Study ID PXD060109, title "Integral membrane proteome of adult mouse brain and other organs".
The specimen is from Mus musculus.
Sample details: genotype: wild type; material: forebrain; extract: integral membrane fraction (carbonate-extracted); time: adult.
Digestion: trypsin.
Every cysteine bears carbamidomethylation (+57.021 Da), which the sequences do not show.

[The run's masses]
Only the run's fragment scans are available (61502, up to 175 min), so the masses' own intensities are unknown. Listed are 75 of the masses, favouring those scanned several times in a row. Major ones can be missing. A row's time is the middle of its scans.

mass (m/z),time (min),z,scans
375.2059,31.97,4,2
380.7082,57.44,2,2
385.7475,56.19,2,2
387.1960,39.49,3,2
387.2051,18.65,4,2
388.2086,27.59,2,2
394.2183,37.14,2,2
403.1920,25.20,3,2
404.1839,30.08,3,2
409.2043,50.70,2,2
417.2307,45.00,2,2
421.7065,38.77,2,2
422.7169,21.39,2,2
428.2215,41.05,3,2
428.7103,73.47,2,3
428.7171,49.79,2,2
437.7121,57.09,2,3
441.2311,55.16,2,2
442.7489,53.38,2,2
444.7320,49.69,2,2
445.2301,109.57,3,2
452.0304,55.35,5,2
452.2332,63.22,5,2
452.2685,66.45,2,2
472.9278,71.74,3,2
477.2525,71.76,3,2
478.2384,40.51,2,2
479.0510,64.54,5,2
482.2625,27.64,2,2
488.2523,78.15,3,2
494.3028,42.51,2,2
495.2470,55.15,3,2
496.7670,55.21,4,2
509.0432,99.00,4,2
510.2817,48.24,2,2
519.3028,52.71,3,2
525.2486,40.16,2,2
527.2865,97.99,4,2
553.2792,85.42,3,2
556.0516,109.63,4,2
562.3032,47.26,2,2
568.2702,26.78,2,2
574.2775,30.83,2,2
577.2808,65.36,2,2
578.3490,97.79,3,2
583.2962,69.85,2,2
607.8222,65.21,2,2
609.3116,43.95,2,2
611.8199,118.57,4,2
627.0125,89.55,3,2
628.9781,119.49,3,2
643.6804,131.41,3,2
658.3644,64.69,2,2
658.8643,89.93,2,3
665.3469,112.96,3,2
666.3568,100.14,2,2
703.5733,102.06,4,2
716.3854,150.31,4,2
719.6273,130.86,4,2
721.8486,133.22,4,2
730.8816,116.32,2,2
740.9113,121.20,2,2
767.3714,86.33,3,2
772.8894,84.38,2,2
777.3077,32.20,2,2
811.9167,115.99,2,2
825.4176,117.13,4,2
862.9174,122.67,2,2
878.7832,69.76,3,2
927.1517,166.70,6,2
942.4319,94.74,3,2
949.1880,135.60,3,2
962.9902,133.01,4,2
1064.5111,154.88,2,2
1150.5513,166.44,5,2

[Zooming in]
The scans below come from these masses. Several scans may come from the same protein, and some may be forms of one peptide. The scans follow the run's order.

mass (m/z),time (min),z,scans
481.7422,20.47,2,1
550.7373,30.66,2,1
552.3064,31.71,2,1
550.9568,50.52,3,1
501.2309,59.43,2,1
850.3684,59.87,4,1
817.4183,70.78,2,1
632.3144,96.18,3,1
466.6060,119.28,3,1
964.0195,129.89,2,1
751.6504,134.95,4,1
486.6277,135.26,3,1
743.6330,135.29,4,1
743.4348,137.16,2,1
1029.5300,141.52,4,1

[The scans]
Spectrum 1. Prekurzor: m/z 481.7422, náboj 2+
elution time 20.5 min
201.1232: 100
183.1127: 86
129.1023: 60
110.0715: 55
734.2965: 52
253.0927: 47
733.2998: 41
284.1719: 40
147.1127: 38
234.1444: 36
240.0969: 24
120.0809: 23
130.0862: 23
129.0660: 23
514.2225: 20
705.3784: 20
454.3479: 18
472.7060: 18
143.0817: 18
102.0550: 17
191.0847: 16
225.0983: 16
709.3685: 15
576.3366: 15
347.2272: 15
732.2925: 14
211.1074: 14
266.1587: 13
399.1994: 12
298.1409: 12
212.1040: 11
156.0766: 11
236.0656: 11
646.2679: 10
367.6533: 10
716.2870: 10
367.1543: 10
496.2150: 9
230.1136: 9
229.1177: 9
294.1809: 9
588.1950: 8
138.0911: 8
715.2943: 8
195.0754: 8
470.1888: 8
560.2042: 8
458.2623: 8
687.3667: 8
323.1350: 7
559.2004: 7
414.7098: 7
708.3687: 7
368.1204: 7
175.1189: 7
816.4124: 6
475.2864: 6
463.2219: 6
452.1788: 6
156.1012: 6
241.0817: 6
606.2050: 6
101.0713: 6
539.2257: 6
Interpreted peaks: 101.07: Imm-Q, 102.06: a1, 129.10: y1-H2O, 130.09: y1-NH3, 147.11: y1, 230.11: a2, 234.14: y2, 240.10: b2-H2O, 241.08: b2-NH3, 347.23: y3, 458.26: y4-NH3, 470.19: b4-H2O, 475.29: y4, 576.34: y5, 687.37: y6-H2O, 705.38: y6, 816.41: y7-NH3
Leading candidate: EQETQISK, probability 99%

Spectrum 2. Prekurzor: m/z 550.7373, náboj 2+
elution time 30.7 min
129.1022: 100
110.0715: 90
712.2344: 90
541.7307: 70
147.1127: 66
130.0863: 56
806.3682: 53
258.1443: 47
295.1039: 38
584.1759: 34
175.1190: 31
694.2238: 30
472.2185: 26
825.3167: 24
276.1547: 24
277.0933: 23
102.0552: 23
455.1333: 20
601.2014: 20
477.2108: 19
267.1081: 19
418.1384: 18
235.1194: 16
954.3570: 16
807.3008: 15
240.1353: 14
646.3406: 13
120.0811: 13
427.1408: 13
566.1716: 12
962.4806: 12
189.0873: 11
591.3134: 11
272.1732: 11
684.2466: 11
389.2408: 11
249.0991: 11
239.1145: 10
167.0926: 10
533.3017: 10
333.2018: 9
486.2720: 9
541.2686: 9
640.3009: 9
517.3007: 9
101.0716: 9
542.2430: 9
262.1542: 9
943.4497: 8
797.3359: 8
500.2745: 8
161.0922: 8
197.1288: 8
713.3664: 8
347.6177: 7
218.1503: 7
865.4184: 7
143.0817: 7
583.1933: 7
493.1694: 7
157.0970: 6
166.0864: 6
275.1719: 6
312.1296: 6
Interpreted peaks: 101.07: Imm-Q, 102.06: Imm-E, 110.07: Imm-H, 129.10: y1-H2O, 130.09: y1-NH3, 147.11: y1, 258.14: y2-H2O, 267.11: a2, 276.15: y2, 277.09: b2-H2O, 295.10: b2, 347.62: b5-H2O 2+, 389.24: y3, 418.14: internal CEQ, 427.14: a3, 455.13: b3, 472.22: y7 2+, 500.27: y4-NH3, 517.30: y4, 541.73: precursor-H2O 2+, 566.17: b4-H2O, 584.18: b4, 646.34: y5, 694.22: b5-H2O, 712.23: b5, 806.37: y6, 807.30: b6-H2O, 825.32: b6, 954.36: b7
Leading candidate: (fo)-EHCEQLEK, probability 90%

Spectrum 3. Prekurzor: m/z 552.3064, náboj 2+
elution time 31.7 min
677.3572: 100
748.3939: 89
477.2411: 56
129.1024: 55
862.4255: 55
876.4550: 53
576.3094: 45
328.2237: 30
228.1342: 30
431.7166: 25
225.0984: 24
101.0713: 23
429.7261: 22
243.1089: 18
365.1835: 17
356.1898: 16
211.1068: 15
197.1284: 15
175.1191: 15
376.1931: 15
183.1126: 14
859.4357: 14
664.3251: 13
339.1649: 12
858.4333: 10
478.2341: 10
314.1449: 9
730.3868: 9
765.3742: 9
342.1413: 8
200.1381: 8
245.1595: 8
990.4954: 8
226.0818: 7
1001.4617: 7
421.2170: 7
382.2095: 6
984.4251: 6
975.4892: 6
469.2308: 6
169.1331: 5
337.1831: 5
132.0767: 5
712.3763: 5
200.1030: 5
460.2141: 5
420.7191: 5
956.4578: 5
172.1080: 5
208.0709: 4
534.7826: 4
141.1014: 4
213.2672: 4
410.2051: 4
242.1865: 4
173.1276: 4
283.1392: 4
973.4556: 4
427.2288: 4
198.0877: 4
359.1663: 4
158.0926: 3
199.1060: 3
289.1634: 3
Interpreted peaks: 158.09: y1-NH3, 175.12: y1, 242.19: b2, 431.72: y8 2+, 664.33: y6, 765.37: y7, 862.43: y8
Leading candidate: KLPTSESSVR, probability 90%

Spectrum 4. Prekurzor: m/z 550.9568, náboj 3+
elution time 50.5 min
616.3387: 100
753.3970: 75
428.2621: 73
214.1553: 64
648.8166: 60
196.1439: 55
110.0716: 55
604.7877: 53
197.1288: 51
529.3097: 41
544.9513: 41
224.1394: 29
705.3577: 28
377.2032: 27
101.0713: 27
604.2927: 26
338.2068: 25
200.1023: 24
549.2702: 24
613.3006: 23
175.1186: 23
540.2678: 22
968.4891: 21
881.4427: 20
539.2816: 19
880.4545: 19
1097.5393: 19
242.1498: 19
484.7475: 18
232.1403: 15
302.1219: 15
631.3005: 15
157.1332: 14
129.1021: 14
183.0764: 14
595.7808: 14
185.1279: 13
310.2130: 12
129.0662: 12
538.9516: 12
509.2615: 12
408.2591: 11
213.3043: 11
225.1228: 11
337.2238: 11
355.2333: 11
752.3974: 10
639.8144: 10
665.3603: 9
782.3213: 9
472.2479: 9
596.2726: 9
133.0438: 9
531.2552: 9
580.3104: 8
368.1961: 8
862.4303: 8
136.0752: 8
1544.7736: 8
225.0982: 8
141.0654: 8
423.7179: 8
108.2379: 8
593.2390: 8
Interpreted peaks: 101.07: a1, 110.07: Imm-H, 157.13: internal LA-CO, 175.12: y1, 185.13: internal LA, 197.13: internal PV, 200.10: internal AQ, 214.16: a2, 224.14: b2-H2O, 225.10: internal HS, 225.12: b2-NH3, 232.14: y2, 242.15: b2, 337.22: b3-H2O, 338.21: b3-NH3, 355.23: b3, 368.20: y7-H2O 2+, 377.20: y7 2+, 408.26: b4-H2O, 428.26: y4, 484.75: y9 2+, 509.26: b9-H2O 2+, 529.31: y5, 540.27: y10-H2O 2+, 544.95: precursor-H2O 3+, 549.27: y10 2+, 604.29: y11-H2O 2+, 604.79: y11-NH3 2+, 613.30: y11 2+, 616.34: y6, 639.81: y12-H2O 2+, 648.82: y12 2+, 665.36: b6-H2O, 705.36: y13 2+, 752.40: b7-H2O, 753.40: y7, 880.45: b8-H2O, 968.49: y9, 1097.54: y10
Leading candidate: QLLAQESQHSTPVGR, probability 99%

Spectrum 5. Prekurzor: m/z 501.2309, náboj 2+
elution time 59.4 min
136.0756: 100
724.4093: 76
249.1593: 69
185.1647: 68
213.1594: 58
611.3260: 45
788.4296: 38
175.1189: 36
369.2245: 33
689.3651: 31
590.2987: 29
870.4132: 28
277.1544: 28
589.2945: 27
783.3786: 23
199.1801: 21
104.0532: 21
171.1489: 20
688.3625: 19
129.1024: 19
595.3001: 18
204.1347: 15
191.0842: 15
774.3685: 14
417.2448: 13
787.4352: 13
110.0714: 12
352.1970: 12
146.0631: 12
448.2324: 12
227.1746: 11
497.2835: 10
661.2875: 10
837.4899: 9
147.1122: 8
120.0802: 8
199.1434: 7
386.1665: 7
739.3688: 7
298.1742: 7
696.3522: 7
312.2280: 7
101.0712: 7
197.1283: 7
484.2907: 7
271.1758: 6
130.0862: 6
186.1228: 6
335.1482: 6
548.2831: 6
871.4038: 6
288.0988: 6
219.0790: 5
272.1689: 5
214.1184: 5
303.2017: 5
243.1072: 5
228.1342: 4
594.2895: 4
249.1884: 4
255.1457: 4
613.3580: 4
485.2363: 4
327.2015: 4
Interpreted peaks: 104.05: Imm-M, 120.08: Imm-F, 175.12: y1, 191.08: a2, 219.08: b2, 288.10: b3-H2O, 335.15: y2, 448.23: y3, 595.30: y4, 696.35: y5, 783.38: y6, 870.41: y7
Leading candidate: MSSTFICR, probability 99%
Likely also present: LVVVGDGGVGK/2 at m/z 500.30, with 147.11: y1, 204.13: y2, 213.16: b2, 303.20: y3, 312.23: b3, 417.24: y5, 589.29: y7, 688.36: y8

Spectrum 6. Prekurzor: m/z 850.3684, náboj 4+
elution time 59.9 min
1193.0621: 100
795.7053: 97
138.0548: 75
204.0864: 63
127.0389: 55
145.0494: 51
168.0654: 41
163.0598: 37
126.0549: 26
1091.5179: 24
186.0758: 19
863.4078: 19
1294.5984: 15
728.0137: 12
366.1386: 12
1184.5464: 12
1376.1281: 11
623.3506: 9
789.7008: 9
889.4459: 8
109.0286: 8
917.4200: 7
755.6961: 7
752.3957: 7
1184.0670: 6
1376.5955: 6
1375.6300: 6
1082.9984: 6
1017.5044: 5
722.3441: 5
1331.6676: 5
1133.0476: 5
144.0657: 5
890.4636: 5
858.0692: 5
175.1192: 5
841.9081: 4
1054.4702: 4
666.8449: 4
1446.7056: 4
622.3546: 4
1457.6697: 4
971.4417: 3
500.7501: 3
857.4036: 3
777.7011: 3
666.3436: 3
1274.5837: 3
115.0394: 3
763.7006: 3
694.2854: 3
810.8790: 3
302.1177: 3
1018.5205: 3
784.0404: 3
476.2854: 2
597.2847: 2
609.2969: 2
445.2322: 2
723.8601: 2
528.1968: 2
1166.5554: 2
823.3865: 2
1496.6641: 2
Interpreted peaks: none made
Leading candidate: unknown

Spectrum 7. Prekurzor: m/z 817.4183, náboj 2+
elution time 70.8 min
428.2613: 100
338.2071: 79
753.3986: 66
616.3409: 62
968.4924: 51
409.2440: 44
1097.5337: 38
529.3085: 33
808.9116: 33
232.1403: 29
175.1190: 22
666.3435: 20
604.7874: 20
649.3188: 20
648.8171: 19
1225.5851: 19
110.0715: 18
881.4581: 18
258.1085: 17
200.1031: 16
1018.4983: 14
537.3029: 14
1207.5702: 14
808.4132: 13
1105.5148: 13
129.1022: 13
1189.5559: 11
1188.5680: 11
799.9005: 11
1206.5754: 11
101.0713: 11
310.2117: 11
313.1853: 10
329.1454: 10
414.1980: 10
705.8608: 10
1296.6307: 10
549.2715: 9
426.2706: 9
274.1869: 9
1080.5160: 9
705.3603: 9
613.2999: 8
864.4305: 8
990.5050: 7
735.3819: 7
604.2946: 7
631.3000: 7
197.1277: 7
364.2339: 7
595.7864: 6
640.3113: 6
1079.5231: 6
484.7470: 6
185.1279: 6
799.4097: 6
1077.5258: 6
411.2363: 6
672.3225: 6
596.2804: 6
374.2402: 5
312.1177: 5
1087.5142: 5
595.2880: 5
Relative to scan 4, the neutral mass is about 17.03 Da lighter. Recurring here: that scan's y7, y9, y9 2+, y10, y10 2+, y11 2+, y12 2+ and y13 2+. Shifted by that mass: scan 4's b3 to 338.21.
Interpreted peaks: 101.07: Imm-Q, 110.07: Imm-H, 175.12: y1, 185.13: internal LA, 197.13: a2, 200.10: internal AQ, 232.14: y2, 258.11: internal QE, 310.21: a3, 313.19: internal LAQ, 329.15: internal AQE, 338.21: b3, 409.24: b4, 411.24: y4-NH3, 426.27: internal LLAQ, 428.26: y4, 484.75: y9 2+, 529.31: y5, 537.30: b5, 549.27: y10 2+, 604.29: y11-H2O 2+, 604.79: y11-NH3 2+, 613.30: y11 2+, 616.34: y6, 648.82: y12 2+, 649.32: b6-NH3, 666.34: b6, 705.36: y13 2+, 705.86: y13 2+ isotope, 735.38: y7-H2O, 753.40: y7, 808.41: precursor-H2O 2+, 808.91: precursor-NH3 2+, 864.43: y8-NH3, 881.46: y8, 968.49: y9, 990.51: a9, 1018.50: b9, 1079.52: y10-H2O, 1080.52: y10-NH3, 1087.51: b10-H2O, 1097.53: y10, 1188.57: b11-H2O, 1189.56: b11-NH3, 1206.58: b11, 1207.57: y11-H2O, 1225.59: y11, 1296.63: y12
Leading candidate: (pyro)-QLLAQESQHSTPVGR, probability 99%

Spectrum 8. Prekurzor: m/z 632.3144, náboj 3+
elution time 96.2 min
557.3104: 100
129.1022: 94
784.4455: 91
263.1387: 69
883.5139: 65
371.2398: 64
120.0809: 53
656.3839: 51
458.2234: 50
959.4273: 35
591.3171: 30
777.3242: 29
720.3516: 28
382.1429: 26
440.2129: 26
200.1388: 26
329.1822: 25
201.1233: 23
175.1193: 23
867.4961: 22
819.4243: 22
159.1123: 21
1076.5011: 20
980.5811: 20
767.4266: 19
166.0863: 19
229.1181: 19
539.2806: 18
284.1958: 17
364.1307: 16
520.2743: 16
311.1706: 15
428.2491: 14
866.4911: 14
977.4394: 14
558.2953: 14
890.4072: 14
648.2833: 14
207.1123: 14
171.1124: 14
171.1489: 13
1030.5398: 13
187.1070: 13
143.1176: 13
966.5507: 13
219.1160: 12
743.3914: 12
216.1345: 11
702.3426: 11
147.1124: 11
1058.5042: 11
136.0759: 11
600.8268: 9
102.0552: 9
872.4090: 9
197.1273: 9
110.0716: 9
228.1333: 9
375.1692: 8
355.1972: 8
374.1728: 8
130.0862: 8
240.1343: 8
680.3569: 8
Interpreted peaks: 102.06: Imm-E, 120.08: Imm-F, 166.09: y1, 216.13: b2, 263.14: y2, 311.17: internal EAK-H2O, 329.18: internal EAK, 355.20: internal KEP, 374.17: y3-H2O, 428.25: internal VEAK, 458.22: internal EAKE, 520.27: y4, 591.32: y5, 648.28: b6, 702.34: y6-H2O, 720.35: y6, 777.32: b7, 819.42: y7, 872.41: b8-H2O, 890.41: b8, 959.43: b9-H2O, 977.44: b9, 1058.50: b10-H2O, 1076.50: b10
Leading candidate: SKDTTDELSVVEAKEPF, probability 99%

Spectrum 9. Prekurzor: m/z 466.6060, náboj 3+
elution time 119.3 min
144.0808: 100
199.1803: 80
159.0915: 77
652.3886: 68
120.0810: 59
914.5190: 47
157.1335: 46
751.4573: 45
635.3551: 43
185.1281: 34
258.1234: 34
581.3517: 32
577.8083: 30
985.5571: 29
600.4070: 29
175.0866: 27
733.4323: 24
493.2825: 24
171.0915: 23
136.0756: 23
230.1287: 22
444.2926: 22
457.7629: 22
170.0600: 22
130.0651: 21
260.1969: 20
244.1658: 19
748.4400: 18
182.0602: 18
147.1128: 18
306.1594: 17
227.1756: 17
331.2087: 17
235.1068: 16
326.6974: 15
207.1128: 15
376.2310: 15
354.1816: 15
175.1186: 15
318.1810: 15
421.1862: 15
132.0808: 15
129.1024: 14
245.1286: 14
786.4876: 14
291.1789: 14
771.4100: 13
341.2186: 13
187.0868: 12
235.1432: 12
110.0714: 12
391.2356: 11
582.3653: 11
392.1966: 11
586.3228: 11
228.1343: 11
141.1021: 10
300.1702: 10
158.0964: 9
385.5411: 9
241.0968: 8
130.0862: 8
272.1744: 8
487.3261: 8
Interpreted peaks: 110.07: Imm-H, 136.08: Imm-Y, 159.09: Imm-W, 175.12: y1, 199.18: a2, 207.11: internal AY-CO, 227.18: b2, 230.13: internal WA-CO, 235.11: internal AY, 258.12: internal WA, 272.17: internal LW-CO, 291.18: y5 2+, 300.17: internal LW, 318.18: y6-NH3 2+, 326.70: y6 2+, 331.21: y3, 376.23: y7 2+, 421.19: internal WAY, 444.29: y4, 457.76: y8 2+, 493.28: y9 2+, 577.81: y10-NH3 2+, 581.35: y5, 586.32: y10 2+, 652.39: y6, 751.46: y7, 914.52: y8, 985.56: y9
Leading candidate: LLWAYVAHLGVR, probability 99%

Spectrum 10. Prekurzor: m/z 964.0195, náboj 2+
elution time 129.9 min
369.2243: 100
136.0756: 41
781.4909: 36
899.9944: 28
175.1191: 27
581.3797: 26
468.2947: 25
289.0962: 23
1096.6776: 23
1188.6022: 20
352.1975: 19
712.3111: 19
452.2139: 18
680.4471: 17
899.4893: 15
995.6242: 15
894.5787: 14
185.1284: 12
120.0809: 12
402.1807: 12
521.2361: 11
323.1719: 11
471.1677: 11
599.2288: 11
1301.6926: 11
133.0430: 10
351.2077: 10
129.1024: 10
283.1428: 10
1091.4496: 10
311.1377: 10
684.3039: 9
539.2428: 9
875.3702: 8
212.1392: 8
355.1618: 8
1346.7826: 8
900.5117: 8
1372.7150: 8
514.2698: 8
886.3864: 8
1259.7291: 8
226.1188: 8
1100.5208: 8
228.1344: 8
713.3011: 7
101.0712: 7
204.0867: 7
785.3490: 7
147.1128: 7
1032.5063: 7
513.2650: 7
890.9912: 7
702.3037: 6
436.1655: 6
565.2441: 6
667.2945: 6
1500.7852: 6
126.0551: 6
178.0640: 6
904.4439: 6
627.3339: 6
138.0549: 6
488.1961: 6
Interpreted peaks: 101.07: Imm-Q, 120.08: Imm-F, 129.10: y1-H2O, 136.08: Imm-Y, 147.11: y1, 185.13: b2, 351.21: y3, 514.27: y4, 904.44: y7, 1032.51: y8, 1188.60: y10, 1301.69: y11, 1372.72: y12, 1500.79: y14
Leading candidate: LALEGAALGVQYNLYGFK, probability 99%
Likely also present: YFCQLYTDPPQESYTTITVLVPPR/3 at m/z 963.48, with 175.12: y1, 311.14: b2, 369.22: y3, 468.29: y4, 471.17: b3, 581.38: y5, 599.23: b4, 680.45: y6, 712.31: b5, 781.49: y7, 875.37: b6, 894.58: y8, 995.62: y9, 1091.45: b8, 1096.68: y10, 1259.73: y11

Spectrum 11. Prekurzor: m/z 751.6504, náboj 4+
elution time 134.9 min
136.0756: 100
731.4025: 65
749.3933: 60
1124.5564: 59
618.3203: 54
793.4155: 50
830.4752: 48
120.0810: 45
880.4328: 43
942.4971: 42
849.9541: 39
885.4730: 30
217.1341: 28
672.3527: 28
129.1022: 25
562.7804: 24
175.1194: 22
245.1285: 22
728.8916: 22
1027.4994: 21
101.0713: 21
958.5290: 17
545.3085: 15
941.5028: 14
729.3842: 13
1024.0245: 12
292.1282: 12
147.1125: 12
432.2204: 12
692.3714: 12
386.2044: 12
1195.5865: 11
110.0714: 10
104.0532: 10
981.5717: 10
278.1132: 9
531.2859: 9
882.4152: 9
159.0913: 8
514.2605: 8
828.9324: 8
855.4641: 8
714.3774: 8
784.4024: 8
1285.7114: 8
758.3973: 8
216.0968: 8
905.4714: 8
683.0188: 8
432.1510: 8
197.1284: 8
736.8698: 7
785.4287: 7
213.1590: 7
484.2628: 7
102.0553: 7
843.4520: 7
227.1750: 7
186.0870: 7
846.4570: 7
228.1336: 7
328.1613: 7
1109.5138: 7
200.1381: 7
Interpreted peaks: 101.07: Imm-Q, 102.06: Imm-E, 104.05: Imm-M, 120.08: Imm-F, 175.12: y1, 216.10: internal GTG, 228.13: internal GVA, 432.22: y3, 514.26: y8 2+, 545.31: y4, 562.78: y9 2+, 692.37: y5, 749.39: y6, 846.46: b17-H2O 2+, 855.46: b17 2+, 880.43: y7, 981.57: b9, 1027.50: y8, 1124.56: y9, 1195.59: y10
Leading candidate: LPFKPTTPVIM(ox)VGPGTGVAPFMGFIQER, probability 90%

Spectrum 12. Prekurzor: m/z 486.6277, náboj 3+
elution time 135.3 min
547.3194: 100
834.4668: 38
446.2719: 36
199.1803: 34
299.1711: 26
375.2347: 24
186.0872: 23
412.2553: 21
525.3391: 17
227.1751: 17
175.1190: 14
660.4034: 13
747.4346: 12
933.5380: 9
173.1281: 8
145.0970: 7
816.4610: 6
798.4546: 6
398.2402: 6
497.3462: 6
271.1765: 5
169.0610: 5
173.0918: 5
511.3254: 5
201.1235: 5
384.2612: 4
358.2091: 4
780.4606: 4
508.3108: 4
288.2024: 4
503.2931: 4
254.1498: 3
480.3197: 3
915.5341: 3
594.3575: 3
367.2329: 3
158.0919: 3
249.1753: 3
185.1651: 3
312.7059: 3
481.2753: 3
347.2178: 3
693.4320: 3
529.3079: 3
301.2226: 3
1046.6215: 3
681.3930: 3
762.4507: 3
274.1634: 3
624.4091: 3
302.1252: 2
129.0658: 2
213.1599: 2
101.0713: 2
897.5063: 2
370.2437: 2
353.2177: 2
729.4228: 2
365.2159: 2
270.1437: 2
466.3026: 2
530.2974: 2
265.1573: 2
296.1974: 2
Interpreted peaks: 101.07: Imm-Q, 145.10: internal TA-CO, 158.09: y1-NH3, 173.09: internal TA, 173.13: internal SI-CO, 175.12: y1, 185.17: internal IV-CO, 186.09: internal GQ, 199.18: a2, 201.12: internal SI, 213.16: internal IV, 227.18: b2, 265.16: y5-H2O 2+, 271.18: y2-NH3, 274.16: y5 2+, 288.20: y2, 299.17: internal IGQ, 358.21: y3-NH3, 365.22: y7-H2O 2+, 375.23: y3, 384.26: a4, 398.24: internal GQIV, 412.26: b4, 446.27: y4, 497.35: a5, 508.31: b5-NH3, 525.34: b5, 529.31: y5-H2O, 530.30: y5-NH3, 547.32: y5, 624.41: b6, 660.40: y6, 693.43: b7-H2O, 729.42: y7-H2O, 747.43: y7, 780.46: b8-H2O, 816.46: y8-H2O, 834.47: y8, 933.54: y9, 1046.62: y10
Leading candidate: LIGQIVSSITASLR, probability 99%

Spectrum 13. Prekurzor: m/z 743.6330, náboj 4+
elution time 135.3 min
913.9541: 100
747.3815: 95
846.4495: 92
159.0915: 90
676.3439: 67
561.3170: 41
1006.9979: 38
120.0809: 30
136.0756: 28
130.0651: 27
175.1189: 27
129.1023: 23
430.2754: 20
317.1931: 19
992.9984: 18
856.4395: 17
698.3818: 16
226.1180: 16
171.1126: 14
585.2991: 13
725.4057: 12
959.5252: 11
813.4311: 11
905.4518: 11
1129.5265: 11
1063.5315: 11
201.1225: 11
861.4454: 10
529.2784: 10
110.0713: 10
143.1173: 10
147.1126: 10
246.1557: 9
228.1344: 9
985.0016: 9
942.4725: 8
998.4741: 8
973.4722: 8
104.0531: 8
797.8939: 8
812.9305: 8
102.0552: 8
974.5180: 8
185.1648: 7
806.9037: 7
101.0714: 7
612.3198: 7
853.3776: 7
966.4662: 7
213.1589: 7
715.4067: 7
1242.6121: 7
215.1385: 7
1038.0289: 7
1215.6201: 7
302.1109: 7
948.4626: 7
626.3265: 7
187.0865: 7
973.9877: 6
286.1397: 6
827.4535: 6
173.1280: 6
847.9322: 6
Interpreted peaks: 101.07: Imm-Q, 102.06: Imm-E, 104.05: Imm-M, 110.07: Imm-H, 136.08: Imm-Y, 143.12: internal VA-CO, 159.09: Imm-W, 171.11: internal VA, 173.13: internal TV-CO, 175.12: y1, 185.16: internal VI-CO, 201.12: internal TV, 213.16: internal VI, 226.12: b2-NH3, 246.16: y2, 286.14: internal VAD, 302.11: internal DW, 317.19: y3, 430.28: y4, 561.32: y5, 585.30: b5, 676.34: y6, 698.38: b6, 747.38: y7, 797.89: b14-H2O 2+, 806.90: b14 2+, 846.45: y8, 847.93: b15-NH3 2+, 856.44: b15 2+, 861.45: b7, 913.95: b16 2+, 959.53: y9, 998.47: b17-NH3 2+, 1007.00: b17 2+, 1063.53: b18 2+
Leading candidate: NKENVIYLANHQSTVDWIVADMLAAR, probability 98%

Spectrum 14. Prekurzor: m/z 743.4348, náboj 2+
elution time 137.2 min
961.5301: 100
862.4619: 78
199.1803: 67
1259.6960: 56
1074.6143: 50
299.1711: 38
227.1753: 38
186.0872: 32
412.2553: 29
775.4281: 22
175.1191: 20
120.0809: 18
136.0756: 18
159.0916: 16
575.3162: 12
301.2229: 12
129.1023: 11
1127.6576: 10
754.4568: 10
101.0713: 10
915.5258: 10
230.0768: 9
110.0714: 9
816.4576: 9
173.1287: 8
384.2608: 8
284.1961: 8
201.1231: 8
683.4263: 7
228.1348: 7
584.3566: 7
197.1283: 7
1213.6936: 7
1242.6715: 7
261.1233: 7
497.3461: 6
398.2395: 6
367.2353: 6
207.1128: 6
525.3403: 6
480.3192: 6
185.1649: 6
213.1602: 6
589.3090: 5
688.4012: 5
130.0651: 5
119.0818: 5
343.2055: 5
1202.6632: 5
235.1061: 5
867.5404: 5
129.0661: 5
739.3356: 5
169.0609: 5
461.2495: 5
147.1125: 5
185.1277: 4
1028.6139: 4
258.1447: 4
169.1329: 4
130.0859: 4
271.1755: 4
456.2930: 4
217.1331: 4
Compared with scan 12, this peptide measures about 27.99 Da heavier. Shared peaks include scan 12's b2, b4, b5 and y1. Shifted by that mass: scan 12's y5 to 575.32, y6 to 688.40, y7 to 775.43, y8 to 862.46, y9 to 961.53.
Interpreted peaks: 101.07: Imm-Q, 173.13: internal SI-CO, 175.12: y1, 185.16: internal IV-CO, 186.09: internal GQ, 199.18: a2, 201.12: internal SI, 213.16: internal IV, 227.18: b2, 271.18: y2-NH3, 284.20: b3, 299.17: internal IGQ, 384.26: a4, 398.24: internal GQIV, 412.26: b4, 497.35: a5, 525.34: b5, 575.32: y5, 688.40: y6, 775.43: y7, 862.46: y8, 961.53: y9, 1074.61: y10, 1202.66: y11, 1242.67: y12-NH3, 1259.70: y12
Leading candidate: LIGQIVSSITAS(fo)LR, probability 55%; else LIGQIVSSIT(fo)ASLR, probability 30%
These differ only in where the modification sits.

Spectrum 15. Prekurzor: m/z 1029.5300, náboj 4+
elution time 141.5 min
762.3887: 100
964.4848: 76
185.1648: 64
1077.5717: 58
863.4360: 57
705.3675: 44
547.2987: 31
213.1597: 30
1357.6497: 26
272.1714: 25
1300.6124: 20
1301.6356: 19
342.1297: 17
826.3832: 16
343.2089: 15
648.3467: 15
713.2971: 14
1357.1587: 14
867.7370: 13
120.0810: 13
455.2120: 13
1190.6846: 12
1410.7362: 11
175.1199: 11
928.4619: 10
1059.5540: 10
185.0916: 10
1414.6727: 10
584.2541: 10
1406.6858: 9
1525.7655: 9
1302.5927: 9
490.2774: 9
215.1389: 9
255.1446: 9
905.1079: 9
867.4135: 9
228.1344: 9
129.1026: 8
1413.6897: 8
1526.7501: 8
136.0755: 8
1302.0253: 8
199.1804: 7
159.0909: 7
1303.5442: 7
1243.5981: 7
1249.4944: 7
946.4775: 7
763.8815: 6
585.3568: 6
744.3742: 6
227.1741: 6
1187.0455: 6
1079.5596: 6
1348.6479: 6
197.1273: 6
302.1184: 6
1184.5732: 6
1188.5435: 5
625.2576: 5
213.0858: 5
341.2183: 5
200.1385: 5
Interpreted peaks: 120.08: Imm-F, 159.09: Imm-W, 175.12: y1, 185.09: internal PD-CO, 185.16: a2, 197.13: internal VP, 199.18: internal LI-CO, 200.14: internal LN-CO, 213.09: internal PD, 213.16: b2, 215.14: internal TL, 227.17: internal LI, 228.13: internal LN, 255.14: y2-NH3, 272.17: y2, 341.22: internal LNL, 342.13: internal PDE, 343.21: y3, 455.21: internal PDEI, 490.28: y4, 547.30: y5, 584.25: internal PDEIE, 648.35: y6, 705.37: y7, 713.30: internal PDEIEE, 744.37: y8-H2O, 762.39: y8, 863.44: y9, 946.48: y10-H2O, 964.48: y10, 1059.55: y11-H2O, 1077.57: y11, 1406.69: b23 2+
Leading candidate: IVPDEIEEIKETLIDWCDEKELNLILTTGGTGFAPR, probability 90%

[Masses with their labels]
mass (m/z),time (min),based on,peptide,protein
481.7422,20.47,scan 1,EQETQISK,Gjc3
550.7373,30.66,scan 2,(fo)-EHCEQLEK,Uqcrh
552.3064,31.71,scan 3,KLPTSESSVR,Gjc3
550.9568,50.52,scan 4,QLLAQESQHSTPVGR,Gjc3
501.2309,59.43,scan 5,MSSTFICR,Gjc3
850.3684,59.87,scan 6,not assigned,-
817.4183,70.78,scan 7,(pyro)-QLLAQESQHSTPVGR,Gjc3
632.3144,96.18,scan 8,SKDTTDELSVVEAKEPF,Gjc3
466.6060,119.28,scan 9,LLWAYVAHLGVR,Gjc3
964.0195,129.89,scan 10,LALEGAALGVQYNLYGFK,Gjc3
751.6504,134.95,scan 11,LPFKPTTPVIM(ox)VGPGTGVAPFMGFIQER,Por
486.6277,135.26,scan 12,LIGQIVSSITASLR,Tuba1a (or a close relative)
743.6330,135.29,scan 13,NKENVIYLANHQSTVDWIVADMLAAR,Agpat5
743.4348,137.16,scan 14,LIGQIVSSITAS(fo)LR (site uncertain),Tuba1a (or a close relative)
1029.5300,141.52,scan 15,IVPDEIEEIKETLIDWCDEKELNLILTTGGTGFAPR,Gphn

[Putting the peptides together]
- Scans 1, 3, 4, 5, 7, 8, 9 and 10: 7 peptides of Gap junction gamma-3 protein (Gjc3, Q921C1). These scans cover residues 19-33, 123-130, 145-182 and 243-269 of its 269 residues.